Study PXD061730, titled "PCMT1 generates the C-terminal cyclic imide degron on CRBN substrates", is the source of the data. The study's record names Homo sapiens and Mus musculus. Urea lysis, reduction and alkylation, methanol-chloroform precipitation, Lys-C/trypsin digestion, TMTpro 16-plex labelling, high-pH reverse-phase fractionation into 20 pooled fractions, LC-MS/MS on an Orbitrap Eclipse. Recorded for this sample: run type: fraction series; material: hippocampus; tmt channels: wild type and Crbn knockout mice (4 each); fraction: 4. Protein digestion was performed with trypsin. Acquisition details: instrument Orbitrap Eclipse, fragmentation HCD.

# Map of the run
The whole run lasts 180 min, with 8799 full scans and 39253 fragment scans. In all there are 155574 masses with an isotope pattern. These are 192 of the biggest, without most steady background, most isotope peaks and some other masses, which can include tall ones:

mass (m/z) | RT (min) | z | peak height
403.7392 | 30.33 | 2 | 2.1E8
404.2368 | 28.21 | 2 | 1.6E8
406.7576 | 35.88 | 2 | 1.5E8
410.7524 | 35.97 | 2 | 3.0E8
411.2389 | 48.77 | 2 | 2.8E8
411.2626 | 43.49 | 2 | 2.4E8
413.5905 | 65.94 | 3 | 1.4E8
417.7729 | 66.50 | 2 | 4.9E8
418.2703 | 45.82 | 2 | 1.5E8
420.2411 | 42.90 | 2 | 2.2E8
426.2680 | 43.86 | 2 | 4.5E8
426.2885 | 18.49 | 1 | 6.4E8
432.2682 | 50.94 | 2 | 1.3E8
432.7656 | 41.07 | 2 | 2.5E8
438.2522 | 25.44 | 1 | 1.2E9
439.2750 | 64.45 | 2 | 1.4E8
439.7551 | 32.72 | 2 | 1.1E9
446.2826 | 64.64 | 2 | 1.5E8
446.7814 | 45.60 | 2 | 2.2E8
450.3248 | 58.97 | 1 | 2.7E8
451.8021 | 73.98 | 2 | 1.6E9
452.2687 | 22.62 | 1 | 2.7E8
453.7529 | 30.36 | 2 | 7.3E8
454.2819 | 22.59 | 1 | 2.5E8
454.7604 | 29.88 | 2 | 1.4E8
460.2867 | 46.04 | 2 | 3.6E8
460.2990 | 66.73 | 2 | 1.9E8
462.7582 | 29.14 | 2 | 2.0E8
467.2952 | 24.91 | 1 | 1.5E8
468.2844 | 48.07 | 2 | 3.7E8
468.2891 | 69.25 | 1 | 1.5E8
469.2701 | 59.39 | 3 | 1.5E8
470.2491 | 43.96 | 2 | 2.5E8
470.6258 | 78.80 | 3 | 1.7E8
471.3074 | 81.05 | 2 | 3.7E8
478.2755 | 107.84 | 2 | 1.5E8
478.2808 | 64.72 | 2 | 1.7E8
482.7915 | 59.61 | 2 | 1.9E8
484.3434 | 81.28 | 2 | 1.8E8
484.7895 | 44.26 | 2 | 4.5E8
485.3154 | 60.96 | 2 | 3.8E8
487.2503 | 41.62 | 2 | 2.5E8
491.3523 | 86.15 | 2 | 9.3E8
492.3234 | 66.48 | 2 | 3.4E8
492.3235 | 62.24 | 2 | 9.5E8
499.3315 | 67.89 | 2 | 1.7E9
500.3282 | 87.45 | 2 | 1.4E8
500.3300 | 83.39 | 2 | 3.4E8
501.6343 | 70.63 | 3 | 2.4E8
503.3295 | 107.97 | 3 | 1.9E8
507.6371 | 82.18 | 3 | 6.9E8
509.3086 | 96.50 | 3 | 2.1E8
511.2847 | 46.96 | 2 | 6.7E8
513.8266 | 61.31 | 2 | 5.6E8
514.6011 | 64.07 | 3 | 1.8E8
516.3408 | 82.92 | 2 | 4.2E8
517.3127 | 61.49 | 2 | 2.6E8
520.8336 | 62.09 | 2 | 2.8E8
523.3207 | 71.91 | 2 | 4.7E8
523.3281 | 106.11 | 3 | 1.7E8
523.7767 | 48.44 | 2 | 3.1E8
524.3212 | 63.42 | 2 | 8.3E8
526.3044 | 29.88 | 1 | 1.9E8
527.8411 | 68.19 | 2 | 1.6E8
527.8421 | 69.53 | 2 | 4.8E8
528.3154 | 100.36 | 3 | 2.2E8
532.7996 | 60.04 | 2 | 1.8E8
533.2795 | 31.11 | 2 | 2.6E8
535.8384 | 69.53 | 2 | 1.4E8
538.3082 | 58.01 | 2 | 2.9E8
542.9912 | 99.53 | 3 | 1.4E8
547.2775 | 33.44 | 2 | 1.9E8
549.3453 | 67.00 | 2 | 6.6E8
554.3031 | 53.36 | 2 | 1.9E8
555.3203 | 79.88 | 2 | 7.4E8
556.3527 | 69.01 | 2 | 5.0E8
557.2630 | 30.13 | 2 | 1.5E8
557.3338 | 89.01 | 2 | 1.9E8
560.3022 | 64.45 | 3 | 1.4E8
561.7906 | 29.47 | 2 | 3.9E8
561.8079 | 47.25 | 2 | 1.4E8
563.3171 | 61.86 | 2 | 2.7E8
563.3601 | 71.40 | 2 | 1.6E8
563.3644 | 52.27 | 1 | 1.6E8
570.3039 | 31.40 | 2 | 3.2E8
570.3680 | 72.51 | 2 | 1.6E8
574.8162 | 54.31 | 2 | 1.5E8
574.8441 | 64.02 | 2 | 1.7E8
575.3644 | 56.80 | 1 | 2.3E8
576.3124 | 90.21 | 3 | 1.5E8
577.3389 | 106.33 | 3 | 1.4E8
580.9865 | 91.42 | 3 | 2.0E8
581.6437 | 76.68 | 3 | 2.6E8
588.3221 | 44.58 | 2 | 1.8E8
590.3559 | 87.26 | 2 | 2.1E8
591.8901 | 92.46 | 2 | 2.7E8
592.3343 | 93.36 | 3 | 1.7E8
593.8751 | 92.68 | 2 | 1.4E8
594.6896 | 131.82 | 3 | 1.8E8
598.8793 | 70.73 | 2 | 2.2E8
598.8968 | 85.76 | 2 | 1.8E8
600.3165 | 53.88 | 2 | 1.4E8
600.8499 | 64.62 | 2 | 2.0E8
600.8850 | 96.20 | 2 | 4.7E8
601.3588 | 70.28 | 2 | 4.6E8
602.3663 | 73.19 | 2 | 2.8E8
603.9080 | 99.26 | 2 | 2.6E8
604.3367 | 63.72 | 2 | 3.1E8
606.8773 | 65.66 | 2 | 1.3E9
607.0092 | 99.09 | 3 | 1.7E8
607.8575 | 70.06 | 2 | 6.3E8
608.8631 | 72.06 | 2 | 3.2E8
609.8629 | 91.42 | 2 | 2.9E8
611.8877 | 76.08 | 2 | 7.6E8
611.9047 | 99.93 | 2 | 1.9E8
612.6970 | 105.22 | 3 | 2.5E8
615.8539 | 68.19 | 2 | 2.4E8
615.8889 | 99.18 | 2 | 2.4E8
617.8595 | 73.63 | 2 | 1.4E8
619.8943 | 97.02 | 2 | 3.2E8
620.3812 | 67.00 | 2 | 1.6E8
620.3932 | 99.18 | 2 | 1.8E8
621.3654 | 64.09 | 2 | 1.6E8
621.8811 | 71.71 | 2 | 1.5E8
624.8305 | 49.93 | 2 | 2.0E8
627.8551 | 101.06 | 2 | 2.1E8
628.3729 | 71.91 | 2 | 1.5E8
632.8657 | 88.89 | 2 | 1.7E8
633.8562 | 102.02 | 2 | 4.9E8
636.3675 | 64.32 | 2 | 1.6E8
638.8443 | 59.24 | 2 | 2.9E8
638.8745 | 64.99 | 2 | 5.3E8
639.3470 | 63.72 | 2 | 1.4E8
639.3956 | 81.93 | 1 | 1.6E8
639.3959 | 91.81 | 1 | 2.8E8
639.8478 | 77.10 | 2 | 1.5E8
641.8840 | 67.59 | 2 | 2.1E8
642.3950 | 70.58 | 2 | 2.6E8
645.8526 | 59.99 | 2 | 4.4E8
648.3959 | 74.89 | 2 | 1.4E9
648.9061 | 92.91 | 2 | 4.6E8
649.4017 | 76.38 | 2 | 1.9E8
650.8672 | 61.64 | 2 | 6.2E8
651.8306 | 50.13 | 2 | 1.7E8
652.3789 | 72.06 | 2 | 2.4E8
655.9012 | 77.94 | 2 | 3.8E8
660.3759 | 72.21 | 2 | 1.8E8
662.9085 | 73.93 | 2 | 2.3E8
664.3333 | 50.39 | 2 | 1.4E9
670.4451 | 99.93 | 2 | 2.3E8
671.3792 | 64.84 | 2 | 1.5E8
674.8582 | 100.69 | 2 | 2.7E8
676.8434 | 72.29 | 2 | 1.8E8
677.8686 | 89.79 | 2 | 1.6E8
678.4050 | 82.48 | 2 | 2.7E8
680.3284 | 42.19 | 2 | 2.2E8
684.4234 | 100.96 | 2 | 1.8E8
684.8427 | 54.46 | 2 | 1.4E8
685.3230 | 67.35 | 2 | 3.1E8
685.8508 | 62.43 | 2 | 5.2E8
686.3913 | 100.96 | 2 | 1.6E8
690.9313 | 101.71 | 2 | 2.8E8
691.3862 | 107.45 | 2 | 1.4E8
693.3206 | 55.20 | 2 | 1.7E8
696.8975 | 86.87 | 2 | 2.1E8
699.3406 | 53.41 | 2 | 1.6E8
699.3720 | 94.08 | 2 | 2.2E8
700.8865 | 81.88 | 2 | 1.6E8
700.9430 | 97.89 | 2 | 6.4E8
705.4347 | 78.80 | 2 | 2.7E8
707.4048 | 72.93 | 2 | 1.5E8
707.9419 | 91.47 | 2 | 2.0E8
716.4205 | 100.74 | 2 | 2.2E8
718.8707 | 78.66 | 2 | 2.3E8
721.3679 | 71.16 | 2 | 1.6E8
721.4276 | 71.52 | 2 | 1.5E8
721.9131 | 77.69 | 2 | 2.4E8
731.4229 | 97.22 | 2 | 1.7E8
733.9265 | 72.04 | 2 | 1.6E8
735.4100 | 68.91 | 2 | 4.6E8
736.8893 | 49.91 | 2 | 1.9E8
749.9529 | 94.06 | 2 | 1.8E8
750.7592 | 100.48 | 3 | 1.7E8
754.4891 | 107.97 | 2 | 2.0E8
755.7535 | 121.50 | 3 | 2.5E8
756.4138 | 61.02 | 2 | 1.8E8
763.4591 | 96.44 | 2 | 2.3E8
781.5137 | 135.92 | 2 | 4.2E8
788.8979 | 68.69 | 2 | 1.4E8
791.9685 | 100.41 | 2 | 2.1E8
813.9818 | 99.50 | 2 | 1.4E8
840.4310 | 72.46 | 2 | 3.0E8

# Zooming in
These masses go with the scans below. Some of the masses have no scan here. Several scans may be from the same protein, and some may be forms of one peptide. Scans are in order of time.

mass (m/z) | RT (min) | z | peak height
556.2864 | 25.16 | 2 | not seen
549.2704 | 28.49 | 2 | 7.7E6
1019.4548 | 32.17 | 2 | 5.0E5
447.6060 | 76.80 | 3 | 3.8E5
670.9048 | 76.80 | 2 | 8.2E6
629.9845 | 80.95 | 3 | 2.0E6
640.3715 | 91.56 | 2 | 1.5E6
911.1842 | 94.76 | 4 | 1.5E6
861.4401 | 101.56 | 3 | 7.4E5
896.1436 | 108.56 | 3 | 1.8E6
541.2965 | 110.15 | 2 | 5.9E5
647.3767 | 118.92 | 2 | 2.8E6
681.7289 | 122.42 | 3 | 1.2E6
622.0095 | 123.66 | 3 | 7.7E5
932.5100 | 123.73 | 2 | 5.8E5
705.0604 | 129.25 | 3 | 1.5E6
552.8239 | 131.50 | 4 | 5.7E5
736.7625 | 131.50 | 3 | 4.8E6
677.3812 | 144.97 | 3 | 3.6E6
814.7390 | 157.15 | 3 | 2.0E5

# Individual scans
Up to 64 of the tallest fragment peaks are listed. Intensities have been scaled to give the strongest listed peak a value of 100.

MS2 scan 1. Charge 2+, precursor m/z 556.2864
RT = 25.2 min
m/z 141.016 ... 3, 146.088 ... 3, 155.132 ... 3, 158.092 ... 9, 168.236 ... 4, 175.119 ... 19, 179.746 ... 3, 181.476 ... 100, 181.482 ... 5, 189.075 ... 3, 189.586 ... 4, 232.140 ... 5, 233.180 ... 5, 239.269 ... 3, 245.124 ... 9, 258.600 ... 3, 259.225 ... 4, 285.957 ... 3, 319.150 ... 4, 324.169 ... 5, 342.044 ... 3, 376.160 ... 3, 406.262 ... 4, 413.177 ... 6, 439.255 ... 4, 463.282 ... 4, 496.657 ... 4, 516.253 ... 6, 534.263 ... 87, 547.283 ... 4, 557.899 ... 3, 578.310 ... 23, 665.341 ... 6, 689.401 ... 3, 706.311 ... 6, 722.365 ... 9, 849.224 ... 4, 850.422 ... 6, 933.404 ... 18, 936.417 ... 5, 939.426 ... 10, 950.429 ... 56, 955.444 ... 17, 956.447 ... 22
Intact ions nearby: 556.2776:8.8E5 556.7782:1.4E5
Proposed peptide: (+304.21)-TGDSGQSR 0.99
Peak labels:
175.119,y1+
534.263,y5+
706.311,y7+
406.262,b1+
463.282,b2+
578.310,b3+
665.341,b4+
722.365,b5+
850.422,b6+
158.092,y1-NH3+
245.124,y2-NH3+
516.253,y5-H2O+
547.283,prec-H2O++

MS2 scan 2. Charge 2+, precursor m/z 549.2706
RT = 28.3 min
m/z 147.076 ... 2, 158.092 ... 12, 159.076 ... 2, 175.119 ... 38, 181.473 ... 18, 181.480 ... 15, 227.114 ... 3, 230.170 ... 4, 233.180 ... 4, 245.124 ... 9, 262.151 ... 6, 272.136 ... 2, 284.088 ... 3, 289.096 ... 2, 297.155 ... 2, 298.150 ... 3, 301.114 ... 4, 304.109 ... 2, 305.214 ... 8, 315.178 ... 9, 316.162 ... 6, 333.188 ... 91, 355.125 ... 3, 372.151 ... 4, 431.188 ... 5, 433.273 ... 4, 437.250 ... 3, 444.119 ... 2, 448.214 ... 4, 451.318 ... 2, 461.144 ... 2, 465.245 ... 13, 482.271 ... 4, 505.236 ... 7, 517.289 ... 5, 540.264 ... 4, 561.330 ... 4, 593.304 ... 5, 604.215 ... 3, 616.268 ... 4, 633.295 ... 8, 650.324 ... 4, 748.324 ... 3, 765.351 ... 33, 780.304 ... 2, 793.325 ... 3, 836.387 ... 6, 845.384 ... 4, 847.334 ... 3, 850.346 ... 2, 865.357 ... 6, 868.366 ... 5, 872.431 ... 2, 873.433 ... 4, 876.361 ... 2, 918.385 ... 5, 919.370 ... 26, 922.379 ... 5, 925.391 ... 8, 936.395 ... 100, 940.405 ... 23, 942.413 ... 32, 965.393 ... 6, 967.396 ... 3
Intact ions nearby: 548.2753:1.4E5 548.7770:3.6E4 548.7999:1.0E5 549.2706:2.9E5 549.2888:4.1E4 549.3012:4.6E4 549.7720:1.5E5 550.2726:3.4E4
Proposed peptide: (+304.21)-C(+57.02)QGDASR 0.99
Peak labels:
175.119,y1+
262.151,y2+
333.188,y3+
448.214,y4+
505.236,y5+
633.295,y6+
465.245,b1+
593.304,b2+
650.324,b3+
765.351,b4+
836.387,b5+
158.092,y1-NH3+
245.124,y2-NH3+
315.178,y3-H2O+
316.162,y3-NH3+
431.188,y4-NH3+
616.268,y6-NH3+
748.324,b4-NH3+
437.250,a1+
540.264,prec-H2O++
159.076,internal AS
301.114,internal QGD
372.151,internal QGDA
305.214,cleaved tag

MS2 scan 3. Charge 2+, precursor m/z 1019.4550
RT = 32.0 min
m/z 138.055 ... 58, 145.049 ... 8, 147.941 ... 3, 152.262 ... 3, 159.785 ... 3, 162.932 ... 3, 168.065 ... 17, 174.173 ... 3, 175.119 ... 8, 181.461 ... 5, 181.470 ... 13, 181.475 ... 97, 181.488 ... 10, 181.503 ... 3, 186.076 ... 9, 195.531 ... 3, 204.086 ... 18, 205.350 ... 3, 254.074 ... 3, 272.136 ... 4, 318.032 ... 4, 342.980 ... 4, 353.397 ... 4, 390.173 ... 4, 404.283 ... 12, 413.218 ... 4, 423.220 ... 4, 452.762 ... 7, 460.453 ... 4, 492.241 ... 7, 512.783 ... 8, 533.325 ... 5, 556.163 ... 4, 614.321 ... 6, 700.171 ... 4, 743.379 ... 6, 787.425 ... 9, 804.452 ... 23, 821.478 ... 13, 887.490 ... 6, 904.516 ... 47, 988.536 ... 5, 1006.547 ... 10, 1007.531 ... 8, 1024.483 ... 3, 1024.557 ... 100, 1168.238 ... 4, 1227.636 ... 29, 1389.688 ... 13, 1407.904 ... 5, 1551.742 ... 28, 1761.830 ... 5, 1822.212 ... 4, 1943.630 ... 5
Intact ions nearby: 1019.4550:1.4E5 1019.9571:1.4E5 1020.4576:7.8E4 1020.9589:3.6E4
Proposed peptide: no confident match

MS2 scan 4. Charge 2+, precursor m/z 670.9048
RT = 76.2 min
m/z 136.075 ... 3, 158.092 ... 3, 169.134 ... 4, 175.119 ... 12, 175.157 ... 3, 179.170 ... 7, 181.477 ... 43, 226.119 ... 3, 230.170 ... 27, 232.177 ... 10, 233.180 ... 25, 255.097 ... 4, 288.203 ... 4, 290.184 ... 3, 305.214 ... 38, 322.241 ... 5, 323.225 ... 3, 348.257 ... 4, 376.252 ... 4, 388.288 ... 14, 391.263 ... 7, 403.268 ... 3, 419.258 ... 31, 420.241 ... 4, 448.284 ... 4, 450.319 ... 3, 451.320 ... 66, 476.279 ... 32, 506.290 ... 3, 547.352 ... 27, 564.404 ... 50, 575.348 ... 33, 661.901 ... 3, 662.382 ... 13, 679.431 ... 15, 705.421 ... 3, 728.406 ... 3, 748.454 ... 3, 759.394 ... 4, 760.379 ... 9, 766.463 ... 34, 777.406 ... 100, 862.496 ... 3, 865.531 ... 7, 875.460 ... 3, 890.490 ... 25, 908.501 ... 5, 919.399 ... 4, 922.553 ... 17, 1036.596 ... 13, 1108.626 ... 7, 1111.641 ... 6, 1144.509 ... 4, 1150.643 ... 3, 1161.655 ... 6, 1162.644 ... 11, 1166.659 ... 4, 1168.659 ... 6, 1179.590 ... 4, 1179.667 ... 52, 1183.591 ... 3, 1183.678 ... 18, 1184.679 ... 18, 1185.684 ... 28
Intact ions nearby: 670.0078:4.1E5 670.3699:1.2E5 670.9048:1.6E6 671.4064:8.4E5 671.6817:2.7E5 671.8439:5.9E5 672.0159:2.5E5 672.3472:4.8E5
Proposed peptide: (+304.21)-NGVSDIK(+304.21) 0.99
Peak labels:
451.320,y1+
564.404,y2+
679.431,y3+
766.463,y4+
865.531,y5+
922.553,y6+
419.258,b1+
476.279,b2+
575.348,b3+
662.382,b4+
777.406,b5+
890.490,b6+
748.454,y4-H2O+
759.394,b5-H2O+
760.379,b5-NH3+
391.263,a1+
448.284,a2+
547.352,a3+
862.496,a6+
661.901,prec-H2O++
305.214,cleaved tag

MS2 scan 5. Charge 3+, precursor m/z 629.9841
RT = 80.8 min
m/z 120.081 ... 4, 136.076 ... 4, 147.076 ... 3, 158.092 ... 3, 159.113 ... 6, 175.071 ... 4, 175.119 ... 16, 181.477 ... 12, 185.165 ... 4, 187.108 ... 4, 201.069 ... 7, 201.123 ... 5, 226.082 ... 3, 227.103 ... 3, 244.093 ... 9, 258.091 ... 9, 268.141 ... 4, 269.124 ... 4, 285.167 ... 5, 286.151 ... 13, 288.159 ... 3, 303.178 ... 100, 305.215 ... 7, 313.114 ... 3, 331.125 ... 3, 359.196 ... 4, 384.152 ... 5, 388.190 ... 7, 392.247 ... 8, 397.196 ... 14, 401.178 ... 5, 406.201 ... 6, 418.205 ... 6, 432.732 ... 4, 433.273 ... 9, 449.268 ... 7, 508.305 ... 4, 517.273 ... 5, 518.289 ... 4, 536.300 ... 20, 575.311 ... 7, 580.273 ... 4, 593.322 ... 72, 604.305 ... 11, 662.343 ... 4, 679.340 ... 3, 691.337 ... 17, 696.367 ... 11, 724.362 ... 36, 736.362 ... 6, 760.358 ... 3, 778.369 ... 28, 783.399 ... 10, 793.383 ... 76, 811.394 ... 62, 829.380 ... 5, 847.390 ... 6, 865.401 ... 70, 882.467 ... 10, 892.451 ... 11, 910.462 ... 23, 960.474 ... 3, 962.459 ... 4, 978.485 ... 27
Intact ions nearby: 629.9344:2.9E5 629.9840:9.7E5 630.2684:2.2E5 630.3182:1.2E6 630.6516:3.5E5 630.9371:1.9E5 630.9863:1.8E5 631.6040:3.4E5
Proposed peptide: (+304.21)-SGSGMSVISSSSVDQR 0.99
Peak labels:
175.119,y1+
303.178,y2+
418.205,y3+
517.273,y4+
604.305,y5+
691.337,y6+
778.369,y7+
865.401,y8+
978.485,y9+
392.247,b1+
449.268,b2+
536.300,b3+
593.322,b4+
724.362,b5+
811.394,b6+
910.462,b7+
158.092,y1-NH3+
285.167,y2-H2O+
286.151,y2-NH3+
401.178,y3-NH3+
760.358,y7-H2O+
847.390,y8-H2O+
960.474,y9-H2O+
518.289,b3-H2O+
575.311,b4-H2O+
793.383,b6-H2O+
892.451,b7-H2O+
508.305,a3+
696.367,a5+
783.399,a6+
882.467,a7+
147.076,internal SS-CO
159.113,internal SV-CO
175.071,internal SS
187.108,internal SV
201.123,internal IS
244.093,internal DQ
305.215,cleaved tag

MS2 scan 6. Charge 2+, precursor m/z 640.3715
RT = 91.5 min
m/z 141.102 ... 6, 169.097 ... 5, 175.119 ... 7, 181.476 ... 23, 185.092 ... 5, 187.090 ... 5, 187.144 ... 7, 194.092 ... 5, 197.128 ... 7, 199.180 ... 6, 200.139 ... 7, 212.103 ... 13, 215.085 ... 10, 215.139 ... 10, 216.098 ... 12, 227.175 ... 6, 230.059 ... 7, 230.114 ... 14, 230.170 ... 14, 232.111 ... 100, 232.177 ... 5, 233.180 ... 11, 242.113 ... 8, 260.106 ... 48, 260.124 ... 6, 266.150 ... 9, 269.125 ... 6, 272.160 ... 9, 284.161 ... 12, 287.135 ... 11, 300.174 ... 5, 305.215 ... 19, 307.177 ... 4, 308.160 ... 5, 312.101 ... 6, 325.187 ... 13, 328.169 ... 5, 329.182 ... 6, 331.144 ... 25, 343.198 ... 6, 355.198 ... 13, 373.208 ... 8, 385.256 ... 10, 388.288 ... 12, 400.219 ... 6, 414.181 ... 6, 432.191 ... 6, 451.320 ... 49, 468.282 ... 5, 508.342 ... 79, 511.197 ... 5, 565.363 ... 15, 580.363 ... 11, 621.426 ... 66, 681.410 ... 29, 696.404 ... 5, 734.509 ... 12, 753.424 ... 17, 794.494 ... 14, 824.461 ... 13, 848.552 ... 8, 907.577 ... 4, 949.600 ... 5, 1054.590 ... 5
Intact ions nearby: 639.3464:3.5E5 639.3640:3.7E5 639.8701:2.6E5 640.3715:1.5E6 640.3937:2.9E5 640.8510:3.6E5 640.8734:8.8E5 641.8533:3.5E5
Proposed peptide: none found

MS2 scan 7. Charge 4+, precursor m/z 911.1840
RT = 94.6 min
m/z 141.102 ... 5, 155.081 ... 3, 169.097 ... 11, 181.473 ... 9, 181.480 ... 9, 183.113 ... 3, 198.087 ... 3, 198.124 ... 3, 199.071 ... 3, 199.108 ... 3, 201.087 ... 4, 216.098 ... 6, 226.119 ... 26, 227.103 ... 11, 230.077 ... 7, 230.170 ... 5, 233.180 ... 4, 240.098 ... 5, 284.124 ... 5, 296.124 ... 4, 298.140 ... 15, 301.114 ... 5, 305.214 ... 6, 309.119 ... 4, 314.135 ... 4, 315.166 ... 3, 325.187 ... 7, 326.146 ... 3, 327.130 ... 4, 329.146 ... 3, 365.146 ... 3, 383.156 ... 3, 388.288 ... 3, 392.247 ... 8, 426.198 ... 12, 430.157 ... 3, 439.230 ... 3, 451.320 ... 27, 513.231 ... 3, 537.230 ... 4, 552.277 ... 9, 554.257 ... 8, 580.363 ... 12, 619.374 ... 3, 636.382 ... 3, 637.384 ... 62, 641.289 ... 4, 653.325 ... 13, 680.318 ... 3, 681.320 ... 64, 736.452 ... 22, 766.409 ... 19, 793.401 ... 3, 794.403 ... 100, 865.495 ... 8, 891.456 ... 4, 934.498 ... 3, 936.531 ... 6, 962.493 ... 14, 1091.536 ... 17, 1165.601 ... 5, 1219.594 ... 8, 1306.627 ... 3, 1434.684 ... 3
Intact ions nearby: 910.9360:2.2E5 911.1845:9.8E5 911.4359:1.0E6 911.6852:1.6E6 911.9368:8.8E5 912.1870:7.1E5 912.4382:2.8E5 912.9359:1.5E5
Proposed peptide: (+304.21)-SC(+57.02)ELPAEQSQC(+57.02)TGPESSPQVNDAEVGEK(+304.21) 0.99
Peak labels:
451.320,y1+
580.363,y2+
637.384,y3+
736.452,y4+
865.495,y5+
936.531,y6+
1165.601,y8+
392.247,b1+
552.277,b2+
681.320,b3+
794.403,b4+
891.456,b5+
962.493,b6+
1091.536,b7+
1219.594,b8+
1306.627,b9+
1434.684,b10+
619.374,y3-H2O+
653.325,a3+
766.409,a4+
934.498,a6+
141.102,internal PA-CO
155.081,internal GP
169.097,internal PA
198.087,internal QS-H2O
198.124,internal PQ-CO
199.108,internal PE-CO
201.087,internal AE
216.098,internal QS
226.119,internal PQ
227.103,internal PE
230.077,internal ND
284.124,internal GPE
296.124,internal PES-H2O
298.140,internal PAE
301.114,internal NDA
314.135,internal PES
325.187,internal PQV
329.146,internal AEQ
426.198,internal PAEQ
430.157,internal NDAE
439.230,internal PQVN
513.231,internal PAEQS
554.257,internal PQVND
641.289,internal PAEQSQ
305.214,cleaved tag

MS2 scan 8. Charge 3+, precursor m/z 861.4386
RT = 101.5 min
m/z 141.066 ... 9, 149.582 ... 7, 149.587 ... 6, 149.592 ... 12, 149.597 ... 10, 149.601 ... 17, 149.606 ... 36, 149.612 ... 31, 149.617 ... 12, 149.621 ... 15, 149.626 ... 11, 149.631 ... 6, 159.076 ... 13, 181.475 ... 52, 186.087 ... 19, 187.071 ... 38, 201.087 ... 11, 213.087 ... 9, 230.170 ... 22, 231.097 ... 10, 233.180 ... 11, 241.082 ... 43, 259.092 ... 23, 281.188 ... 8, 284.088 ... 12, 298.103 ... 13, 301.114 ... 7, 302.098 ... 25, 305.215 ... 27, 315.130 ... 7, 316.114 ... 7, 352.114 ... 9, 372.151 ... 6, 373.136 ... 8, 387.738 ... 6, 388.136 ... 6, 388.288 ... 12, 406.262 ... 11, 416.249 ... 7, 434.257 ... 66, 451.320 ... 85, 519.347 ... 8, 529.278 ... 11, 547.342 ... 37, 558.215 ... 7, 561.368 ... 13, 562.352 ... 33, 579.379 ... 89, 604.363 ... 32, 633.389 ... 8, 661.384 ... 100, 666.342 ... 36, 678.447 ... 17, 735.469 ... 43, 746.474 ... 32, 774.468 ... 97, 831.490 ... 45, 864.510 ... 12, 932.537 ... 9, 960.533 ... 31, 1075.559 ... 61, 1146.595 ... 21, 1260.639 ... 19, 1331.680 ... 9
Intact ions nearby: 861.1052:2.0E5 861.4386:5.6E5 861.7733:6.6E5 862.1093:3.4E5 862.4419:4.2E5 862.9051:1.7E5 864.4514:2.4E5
Proposed peptide: (+304.21)-ELGGLGEDANAEEEEGVQK(+304.21) 0.99
Peak labels:
451.320,y1+
579.379,y2+
678.447,y3+
735.469,y4+
864.510,y5+
434.257,b1+
547.342,b2+
604.363,b3+
661.384,b4+
774.468,b5+
831.490,b6+
960.533,b7+
1075.559,b8+
1146.595,b9+
1260.639,b10+
1331.680,b11+
561.368,y2-H2O+
562.352,y2-NH3+
406.262,a1+
519.347,a2+
633.389,a4+
746.474,a5+
932.537,a7+
159.076,internal GE-CO
186.087,internal AN
187.071,internal GE
201.087,internal AE
231.097,internal EE-CO
241.082,internal EE-H2O
259.092,internal EE
284.088,internal GED-H2O
298.103,internal EDA-H2O
301.114,internal DAN
302.098,internal GED
315.130,internal NAE
316.114,internal EDA
372.151,internal DANA
373.136,internal GEDA
388.136,internal EEE
305.215,cleaved tag

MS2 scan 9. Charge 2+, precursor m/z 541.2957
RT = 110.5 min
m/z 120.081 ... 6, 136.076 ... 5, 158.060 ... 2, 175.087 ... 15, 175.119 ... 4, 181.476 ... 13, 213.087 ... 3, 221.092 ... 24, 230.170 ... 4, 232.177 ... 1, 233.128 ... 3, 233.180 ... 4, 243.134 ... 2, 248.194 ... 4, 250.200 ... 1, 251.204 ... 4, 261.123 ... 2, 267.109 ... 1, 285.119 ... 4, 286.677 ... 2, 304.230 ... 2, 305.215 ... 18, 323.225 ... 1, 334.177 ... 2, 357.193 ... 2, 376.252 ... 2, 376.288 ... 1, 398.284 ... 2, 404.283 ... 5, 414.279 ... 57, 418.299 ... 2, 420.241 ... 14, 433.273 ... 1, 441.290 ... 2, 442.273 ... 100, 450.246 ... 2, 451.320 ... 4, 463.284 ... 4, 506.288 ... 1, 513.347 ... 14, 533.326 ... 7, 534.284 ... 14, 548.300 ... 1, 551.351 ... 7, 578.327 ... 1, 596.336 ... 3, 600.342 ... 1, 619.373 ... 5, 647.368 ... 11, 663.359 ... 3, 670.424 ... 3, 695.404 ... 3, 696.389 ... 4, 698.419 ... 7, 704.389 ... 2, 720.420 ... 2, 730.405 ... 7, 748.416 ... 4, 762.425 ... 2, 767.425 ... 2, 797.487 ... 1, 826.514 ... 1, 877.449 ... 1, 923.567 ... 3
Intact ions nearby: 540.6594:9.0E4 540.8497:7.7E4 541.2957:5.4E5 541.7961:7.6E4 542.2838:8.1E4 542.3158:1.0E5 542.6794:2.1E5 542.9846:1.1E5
Proposed peptide: no confident match

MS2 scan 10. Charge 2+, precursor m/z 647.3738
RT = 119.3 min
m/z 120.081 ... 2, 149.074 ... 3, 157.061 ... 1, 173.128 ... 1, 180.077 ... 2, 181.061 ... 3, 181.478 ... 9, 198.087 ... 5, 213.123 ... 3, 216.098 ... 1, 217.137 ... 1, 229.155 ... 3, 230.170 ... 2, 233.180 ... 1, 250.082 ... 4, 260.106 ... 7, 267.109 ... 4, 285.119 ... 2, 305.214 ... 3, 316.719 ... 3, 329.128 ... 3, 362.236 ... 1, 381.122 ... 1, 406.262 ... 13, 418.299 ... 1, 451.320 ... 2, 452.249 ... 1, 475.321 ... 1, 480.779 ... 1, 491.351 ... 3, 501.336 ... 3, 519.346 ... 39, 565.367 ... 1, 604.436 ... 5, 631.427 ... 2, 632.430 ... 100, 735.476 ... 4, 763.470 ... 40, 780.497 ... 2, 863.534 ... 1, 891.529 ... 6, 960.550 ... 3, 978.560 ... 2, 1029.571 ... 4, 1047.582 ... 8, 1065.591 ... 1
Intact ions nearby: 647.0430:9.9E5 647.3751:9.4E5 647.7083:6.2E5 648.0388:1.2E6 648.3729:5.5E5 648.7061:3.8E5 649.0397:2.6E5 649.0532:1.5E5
Proposed peptide: (+304.21)-TILMQSSLP 0.99
Peak labels:
229.155,y2+
406.262,b1+
519.346,b2+
632.430,b3+
763.470,b4+
891.529,b5+
978.560,b6+
1065.591,b7+
501.336,b2-H2O+
960.550,b6-H2O+
1047.582,b7-H2O+
491.351,a2+
604.436,a3+
735.476,a4+
863.534,a5+
198.087,internal QS-H2O
216.098,internal QS
260.106,internal MQ
305.214,cleaved tag

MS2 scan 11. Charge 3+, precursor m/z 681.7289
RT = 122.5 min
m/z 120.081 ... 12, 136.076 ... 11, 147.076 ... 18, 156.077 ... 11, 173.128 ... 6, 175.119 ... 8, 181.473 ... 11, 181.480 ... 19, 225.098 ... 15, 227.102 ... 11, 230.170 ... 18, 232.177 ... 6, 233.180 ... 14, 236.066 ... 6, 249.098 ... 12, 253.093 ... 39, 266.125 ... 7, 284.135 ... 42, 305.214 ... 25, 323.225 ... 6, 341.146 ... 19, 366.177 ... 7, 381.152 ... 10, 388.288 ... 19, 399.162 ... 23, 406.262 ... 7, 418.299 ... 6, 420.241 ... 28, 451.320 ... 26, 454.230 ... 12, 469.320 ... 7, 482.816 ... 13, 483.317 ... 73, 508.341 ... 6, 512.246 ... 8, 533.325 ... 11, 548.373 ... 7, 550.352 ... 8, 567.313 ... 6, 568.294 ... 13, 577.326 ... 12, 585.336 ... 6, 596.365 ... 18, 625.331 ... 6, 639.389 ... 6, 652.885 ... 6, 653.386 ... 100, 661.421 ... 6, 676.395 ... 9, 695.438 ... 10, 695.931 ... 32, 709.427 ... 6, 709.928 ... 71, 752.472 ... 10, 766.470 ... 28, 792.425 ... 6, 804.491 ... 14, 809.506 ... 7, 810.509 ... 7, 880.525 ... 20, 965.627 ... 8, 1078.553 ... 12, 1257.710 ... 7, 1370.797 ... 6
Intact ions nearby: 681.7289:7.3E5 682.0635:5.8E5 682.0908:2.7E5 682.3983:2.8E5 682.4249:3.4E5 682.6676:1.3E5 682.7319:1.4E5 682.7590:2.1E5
Proposed peptide: (+304.21)-DLK(+304.21)PENLLIDHQ 0.99
Peak labels:
147.076,y1+
284.135,y2+
399.162,y3+
512.246,y4+
625.331,y5+
1078.553,y9+
420.241,b1+
533.325,b2+
965.627,b3+
483.317,b3++
596.365,b5++
653.386,b6++
709.928,b7++
766.470,b8++
880.525,b10++
266.125,y2-H2O+
381.152,y3-H2O+
225.098,internal DH-CO
227.102,internal PE
253.093,internal DH
341.146,internal PEN
366.177,internal IDH
454.230,internal PENL
567.313,internal PENLL
305.214,cleaved tag

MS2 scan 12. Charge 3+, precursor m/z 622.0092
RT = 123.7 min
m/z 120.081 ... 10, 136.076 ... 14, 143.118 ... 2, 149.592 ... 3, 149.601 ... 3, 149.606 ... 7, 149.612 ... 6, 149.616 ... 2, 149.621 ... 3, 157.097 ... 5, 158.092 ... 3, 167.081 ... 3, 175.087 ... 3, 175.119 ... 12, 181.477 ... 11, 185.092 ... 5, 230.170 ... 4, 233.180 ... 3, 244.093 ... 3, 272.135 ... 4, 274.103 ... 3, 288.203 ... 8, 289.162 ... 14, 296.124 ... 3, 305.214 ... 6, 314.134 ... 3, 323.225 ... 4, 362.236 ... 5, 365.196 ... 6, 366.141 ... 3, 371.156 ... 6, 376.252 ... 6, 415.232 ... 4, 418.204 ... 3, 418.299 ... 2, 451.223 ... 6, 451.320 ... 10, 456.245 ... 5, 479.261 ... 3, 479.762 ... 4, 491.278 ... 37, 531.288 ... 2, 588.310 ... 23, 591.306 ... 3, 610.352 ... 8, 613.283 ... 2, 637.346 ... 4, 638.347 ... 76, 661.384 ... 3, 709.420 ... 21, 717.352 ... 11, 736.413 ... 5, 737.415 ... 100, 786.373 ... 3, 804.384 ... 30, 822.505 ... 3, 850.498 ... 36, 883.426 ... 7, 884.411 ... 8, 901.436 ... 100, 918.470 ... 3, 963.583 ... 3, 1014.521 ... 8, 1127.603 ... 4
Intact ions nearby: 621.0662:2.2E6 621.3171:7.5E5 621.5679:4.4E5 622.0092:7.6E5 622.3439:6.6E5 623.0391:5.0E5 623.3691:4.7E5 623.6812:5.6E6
Proposed peptide: (+304.21)-ADFVIIPSEGIENR 0.99
Peak labels:
175.119,y1+
289.162,y2+
418.204,y3+
531.288,y4+
588.310,y5+
717.352,y6+
804.384,y7+
901.436,y8+
451.223,y8++
1014.521,y9+
1127.603,y10+
376.252,b1+
491.278,b2+
638.347,b3+
737.415,b4+
850.498,b5+
963.583,b6+
158.092,y1-NH3+
272.135,y2-NH3+
786.373,y7-H2O+
883.426,y8-H2O+
884.411,y8-NH3+
610.352,a3+
709.420,a4+
822.505,a5+
157.097,internal PS-CO
167.081,internal PS-H2O
185.092,internal PS
244.093,internal EN
274.103,internal SEG
296.124,internal PSE-H2O
314.134,internal PSE
371.156,internal PSEG
613.283,internal PSEGIE
120.081,imm. F
305.214,cleaved tag

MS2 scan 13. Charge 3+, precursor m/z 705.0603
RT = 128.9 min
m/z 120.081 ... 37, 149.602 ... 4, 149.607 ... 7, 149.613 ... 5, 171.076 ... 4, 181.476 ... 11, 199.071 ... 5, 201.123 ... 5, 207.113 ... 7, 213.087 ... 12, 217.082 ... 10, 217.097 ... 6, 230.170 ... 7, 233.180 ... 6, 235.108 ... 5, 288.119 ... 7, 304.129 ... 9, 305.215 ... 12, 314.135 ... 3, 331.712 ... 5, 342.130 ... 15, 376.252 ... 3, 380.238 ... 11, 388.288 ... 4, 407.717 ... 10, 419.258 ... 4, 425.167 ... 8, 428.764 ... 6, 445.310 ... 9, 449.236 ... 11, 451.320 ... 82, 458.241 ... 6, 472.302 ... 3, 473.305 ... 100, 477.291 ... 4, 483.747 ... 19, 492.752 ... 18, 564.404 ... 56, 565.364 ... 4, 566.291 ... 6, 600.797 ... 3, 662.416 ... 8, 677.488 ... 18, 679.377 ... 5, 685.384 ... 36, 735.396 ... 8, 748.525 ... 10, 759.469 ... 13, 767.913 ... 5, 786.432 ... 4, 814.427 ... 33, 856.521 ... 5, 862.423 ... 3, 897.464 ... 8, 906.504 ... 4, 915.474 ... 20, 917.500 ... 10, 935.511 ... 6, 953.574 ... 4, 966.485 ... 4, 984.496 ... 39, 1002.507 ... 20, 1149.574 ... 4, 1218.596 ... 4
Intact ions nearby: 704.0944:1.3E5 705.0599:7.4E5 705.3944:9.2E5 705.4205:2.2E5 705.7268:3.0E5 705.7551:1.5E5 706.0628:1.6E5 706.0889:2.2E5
Proposed peptide: (+304.21)-PAPDETSFSEALLK(+304.21) 0.99
Peak labels:
451.320,y1+
564.404,y2+
677.488,y3+
748.525,y4+
473.305,b2+
685.384,b4+
814.427,b5+
915.474,b6+
1002.507,b7+
1149.574,b8+
897.464,b6-H2O+
984.496,b7-H2O+
1218.596,b9-H2O+
445.310,a2+
786.432,a5+
199.071,internal SE-H2O
207.113,internal SF-CO
213.087,internal PD
217.082,internal SE
217.097,internal SF-H2O
235.108,internal SF
288.119,internal SEA
342.130,internal PDE
120.081,imm. F
305.215,cleaved tag

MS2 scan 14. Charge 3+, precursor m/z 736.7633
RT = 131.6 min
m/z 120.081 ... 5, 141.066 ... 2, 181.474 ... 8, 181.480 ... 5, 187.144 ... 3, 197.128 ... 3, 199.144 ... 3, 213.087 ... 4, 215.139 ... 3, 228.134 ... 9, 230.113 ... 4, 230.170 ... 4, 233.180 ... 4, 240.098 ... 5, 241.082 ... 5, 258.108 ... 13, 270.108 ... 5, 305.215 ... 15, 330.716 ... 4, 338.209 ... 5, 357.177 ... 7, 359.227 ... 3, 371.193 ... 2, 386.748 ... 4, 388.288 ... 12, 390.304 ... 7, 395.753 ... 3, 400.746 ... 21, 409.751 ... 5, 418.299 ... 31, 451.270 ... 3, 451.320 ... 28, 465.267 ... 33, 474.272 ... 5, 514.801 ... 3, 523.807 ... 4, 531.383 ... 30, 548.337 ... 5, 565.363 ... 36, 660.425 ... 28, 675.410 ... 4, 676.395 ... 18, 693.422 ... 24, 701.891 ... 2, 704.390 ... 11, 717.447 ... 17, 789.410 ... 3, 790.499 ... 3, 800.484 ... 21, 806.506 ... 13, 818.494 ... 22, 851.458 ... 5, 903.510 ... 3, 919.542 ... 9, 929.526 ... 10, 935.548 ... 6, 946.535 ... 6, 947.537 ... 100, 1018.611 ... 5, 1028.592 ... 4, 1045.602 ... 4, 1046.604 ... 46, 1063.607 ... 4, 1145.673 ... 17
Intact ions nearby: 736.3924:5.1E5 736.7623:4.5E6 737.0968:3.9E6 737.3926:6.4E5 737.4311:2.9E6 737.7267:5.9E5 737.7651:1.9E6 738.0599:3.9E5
Proposed peptide: (+304.21)-IIEGTEVVQEIQNK(+304.21) 0.99
Peak labels:
451.320,y1+
565.363,y2+
693.422,y3+
806.506,y4+
935.548,y5+
1063.607,y6+
418.299,b1+
531.383,b2+
660.425,b3+
717.447,b4+
818.494,b5+
947.537,b6+
1046.604,b7+
1145.673,b8+
548.337,y2-NH3+
675.410,y3-H2O+
676.395,y3-NH3+
1045.602,y6-H2O+
800.484,b5-H2O+
929.526,b6-H2O+
1028.592,b7-H2O+
390.304,a1+
790.499,a5+
919.542,a6+
1018.611,a7+
199.144,internal VV
228.134,internal VQ
230.113,internal QE-CO
240.098,internal QE-H2O
258.108,internal QE
357.177,internal VQE
371.193,internal QEI
305.215,cleaved tag

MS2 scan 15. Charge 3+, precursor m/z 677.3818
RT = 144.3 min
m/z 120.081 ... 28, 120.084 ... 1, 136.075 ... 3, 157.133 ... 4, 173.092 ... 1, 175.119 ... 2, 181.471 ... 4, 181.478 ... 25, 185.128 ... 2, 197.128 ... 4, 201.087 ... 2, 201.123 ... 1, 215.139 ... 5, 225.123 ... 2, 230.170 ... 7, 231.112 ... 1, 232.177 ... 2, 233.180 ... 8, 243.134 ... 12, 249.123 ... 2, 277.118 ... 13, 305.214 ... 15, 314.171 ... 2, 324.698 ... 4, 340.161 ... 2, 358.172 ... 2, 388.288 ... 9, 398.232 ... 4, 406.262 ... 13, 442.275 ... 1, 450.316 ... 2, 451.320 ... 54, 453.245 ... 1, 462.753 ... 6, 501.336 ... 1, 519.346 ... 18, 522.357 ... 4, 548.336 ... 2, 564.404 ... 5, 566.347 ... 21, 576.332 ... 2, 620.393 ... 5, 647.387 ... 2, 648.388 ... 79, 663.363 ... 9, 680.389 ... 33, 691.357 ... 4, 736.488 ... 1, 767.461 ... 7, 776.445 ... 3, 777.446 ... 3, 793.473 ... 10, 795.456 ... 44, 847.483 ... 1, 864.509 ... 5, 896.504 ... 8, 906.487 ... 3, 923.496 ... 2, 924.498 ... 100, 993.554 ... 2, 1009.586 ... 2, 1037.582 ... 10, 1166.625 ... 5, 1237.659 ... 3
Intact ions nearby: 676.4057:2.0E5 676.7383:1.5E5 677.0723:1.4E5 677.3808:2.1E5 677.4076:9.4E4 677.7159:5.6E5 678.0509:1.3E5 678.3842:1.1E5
Proposed peptide: (+304.21)-TLEFELEALNDK(+304.21) 0.99
Peak labels:
451.320,y1+
566.347,y2+
680.389,y3+
793.473,y4+
864.509,y5+
993.554,y6+
406.262,b1+
519.346,b2+
648.388,b3+
795.456,b4+
924.498,b5+
1037.582,b6+
1166.625,b7+
1237.659,b8+
548.336,y2-H2O+
663.363,y3-NH3+
776.445,y4-NH3+
847.483,y5-NH3+
501.336,b2-H2O+
777.446,b4-H2O+
906.487,b5-H2O+
620.393,a3+
767.461,a4+
896.504,a5+
1009.586,a6+
157.133,internal AL-CO
173.092,internal EA-CO
185.128,internal AL
201.087,internal EA
215.139,internal LE-CO
225.123,internal LE-H2O
243.134,internal LE
249.123,internal EF-CO
277.118,internal EF
314.171,internal LEA
120.081,imm. F
305.214,cleaved tag

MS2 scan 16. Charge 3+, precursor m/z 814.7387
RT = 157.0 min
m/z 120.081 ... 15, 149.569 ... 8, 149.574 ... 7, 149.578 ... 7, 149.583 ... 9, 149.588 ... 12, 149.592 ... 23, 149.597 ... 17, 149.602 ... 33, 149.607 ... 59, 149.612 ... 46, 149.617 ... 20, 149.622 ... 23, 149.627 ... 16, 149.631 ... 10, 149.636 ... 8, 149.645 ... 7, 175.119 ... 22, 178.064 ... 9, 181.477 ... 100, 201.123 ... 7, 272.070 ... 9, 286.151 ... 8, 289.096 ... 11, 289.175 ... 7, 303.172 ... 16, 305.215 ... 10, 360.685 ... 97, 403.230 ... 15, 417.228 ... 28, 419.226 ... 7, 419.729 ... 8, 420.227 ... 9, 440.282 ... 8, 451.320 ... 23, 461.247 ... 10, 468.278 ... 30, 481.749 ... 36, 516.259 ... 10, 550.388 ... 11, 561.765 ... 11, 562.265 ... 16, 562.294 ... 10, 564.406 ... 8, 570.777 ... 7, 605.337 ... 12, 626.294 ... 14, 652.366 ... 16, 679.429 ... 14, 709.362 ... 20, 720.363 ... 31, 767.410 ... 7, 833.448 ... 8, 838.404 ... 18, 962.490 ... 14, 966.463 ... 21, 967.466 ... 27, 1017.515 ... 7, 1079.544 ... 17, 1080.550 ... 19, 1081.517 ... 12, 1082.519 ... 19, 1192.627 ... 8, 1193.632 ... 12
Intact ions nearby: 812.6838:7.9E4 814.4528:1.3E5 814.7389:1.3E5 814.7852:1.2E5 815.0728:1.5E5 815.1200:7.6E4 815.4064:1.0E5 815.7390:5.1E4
Proposed peptide: (+304.21)-YHDLEC(+57.02)QLIQEFTSAQR 0.99
Peak labels:
175.119,y1+
461.247,y4+
562.294,y5+
709.362,y6+
838.404,y7+
966.463,y8+
1079.544,y9+
1192.627,y10+
468.278,b1+
605.337,b2+
720.363,b3+
360.685,b3++
833.448,b4+
417.228,b4++
962.490,b5+
481.749,b5++
561.765,b6++
286.151,y2-NH3+
440.282,a1+
120.081,imm. F
305.215,cleaved tag
562.265,b6++ iso1
1080.550,y9+ iso1

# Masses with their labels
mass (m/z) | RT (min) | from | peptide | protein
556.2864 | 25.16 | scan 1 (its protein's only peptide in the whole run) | (+304.21)-TGDSGQSR | Fbxo38 (rests on one peptide)
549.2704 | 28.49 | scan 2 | (+304.21)-C(+57.02)QGDASR | Glg1
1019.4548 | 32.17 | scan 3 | unknown | -
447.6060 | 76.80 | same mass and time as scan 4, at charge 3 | (+304.21)-NGVSDIK(+304.21) | Prkacb
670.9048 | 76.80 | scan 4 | (+304.21)-NGVSDIK(+304.21) | Prkacb
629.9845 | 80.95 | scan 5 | (+304.21)-SGSGMSVISSSSVDQR | Itsn1
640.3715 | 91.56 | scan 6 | unknown | -
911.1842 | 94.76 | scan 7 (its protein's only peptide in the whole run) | (+304.21)-SC(+57.02)ELPAEQSQC(+57.02)TGPESSPQVNDAEVGEK(+304.21) | Chm (rests on one peptide)
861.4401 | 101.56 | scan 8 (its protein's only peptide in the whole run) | (+304.21)-ELGGLGEDANAEEEEGVQK(+304.21) | Cnpy3 (rests on one peptide)
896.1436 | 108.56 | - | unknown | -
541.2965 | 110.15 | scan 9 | unknown | -
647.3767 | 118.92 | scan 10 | (+304.21)-TILMQSSLP | Itsn1
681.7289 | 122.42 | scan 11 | (+304.21)-DLK(+304.21)PENLLIDHQ | Prkacb
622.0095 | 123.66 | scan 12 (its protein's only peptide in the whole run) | (+304.21)-ADFVIIPSEGIENR | Dixdc1 (rests on one peptide)
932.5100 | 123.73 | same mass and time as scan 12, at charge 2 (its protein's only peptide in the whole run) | (+304.21)-ADFVIIPSEGIENR | Dixdc1 (rests on one peptide)
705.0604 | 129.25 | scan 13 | (+304.21)-PAPDETSFSEALLK(+304.21) | Ilf2
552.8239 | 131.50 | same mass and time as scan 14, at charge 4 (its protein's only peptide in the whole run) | (+304.21)-IIEGTEVVQEIQNK(+304.21) | Pik3r4 (rests on one peptide)
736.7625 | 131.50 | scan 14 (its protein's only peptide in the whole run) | (+304.21)-IIEGTEVVQEIQNK(+304.21) | Pik3r4 (rests on one peptide)
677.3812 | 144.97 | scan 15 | (+304.21)-TLEFELEALNDK(+304.21) | Itsn1
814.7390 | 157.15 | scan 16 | (+304.21)-YHDLEC(+57.02)QLIQEFTSAQR | Exoc5

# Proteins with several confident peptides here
- Scans 4 and 11: 2 peptides of cAMP-dependent protein kinase catalytic subunit beta (Prkacb, P68181). These scans cover residues 167-178 and 287-293 of its 351 residues.
- Scans 5, 10 and 15: 3 peptides of Intersectin-1 (Itsn1, Q9Z0R4). These scans cover residues 247-255, 313-328 and 476-487 of its 1714 residues.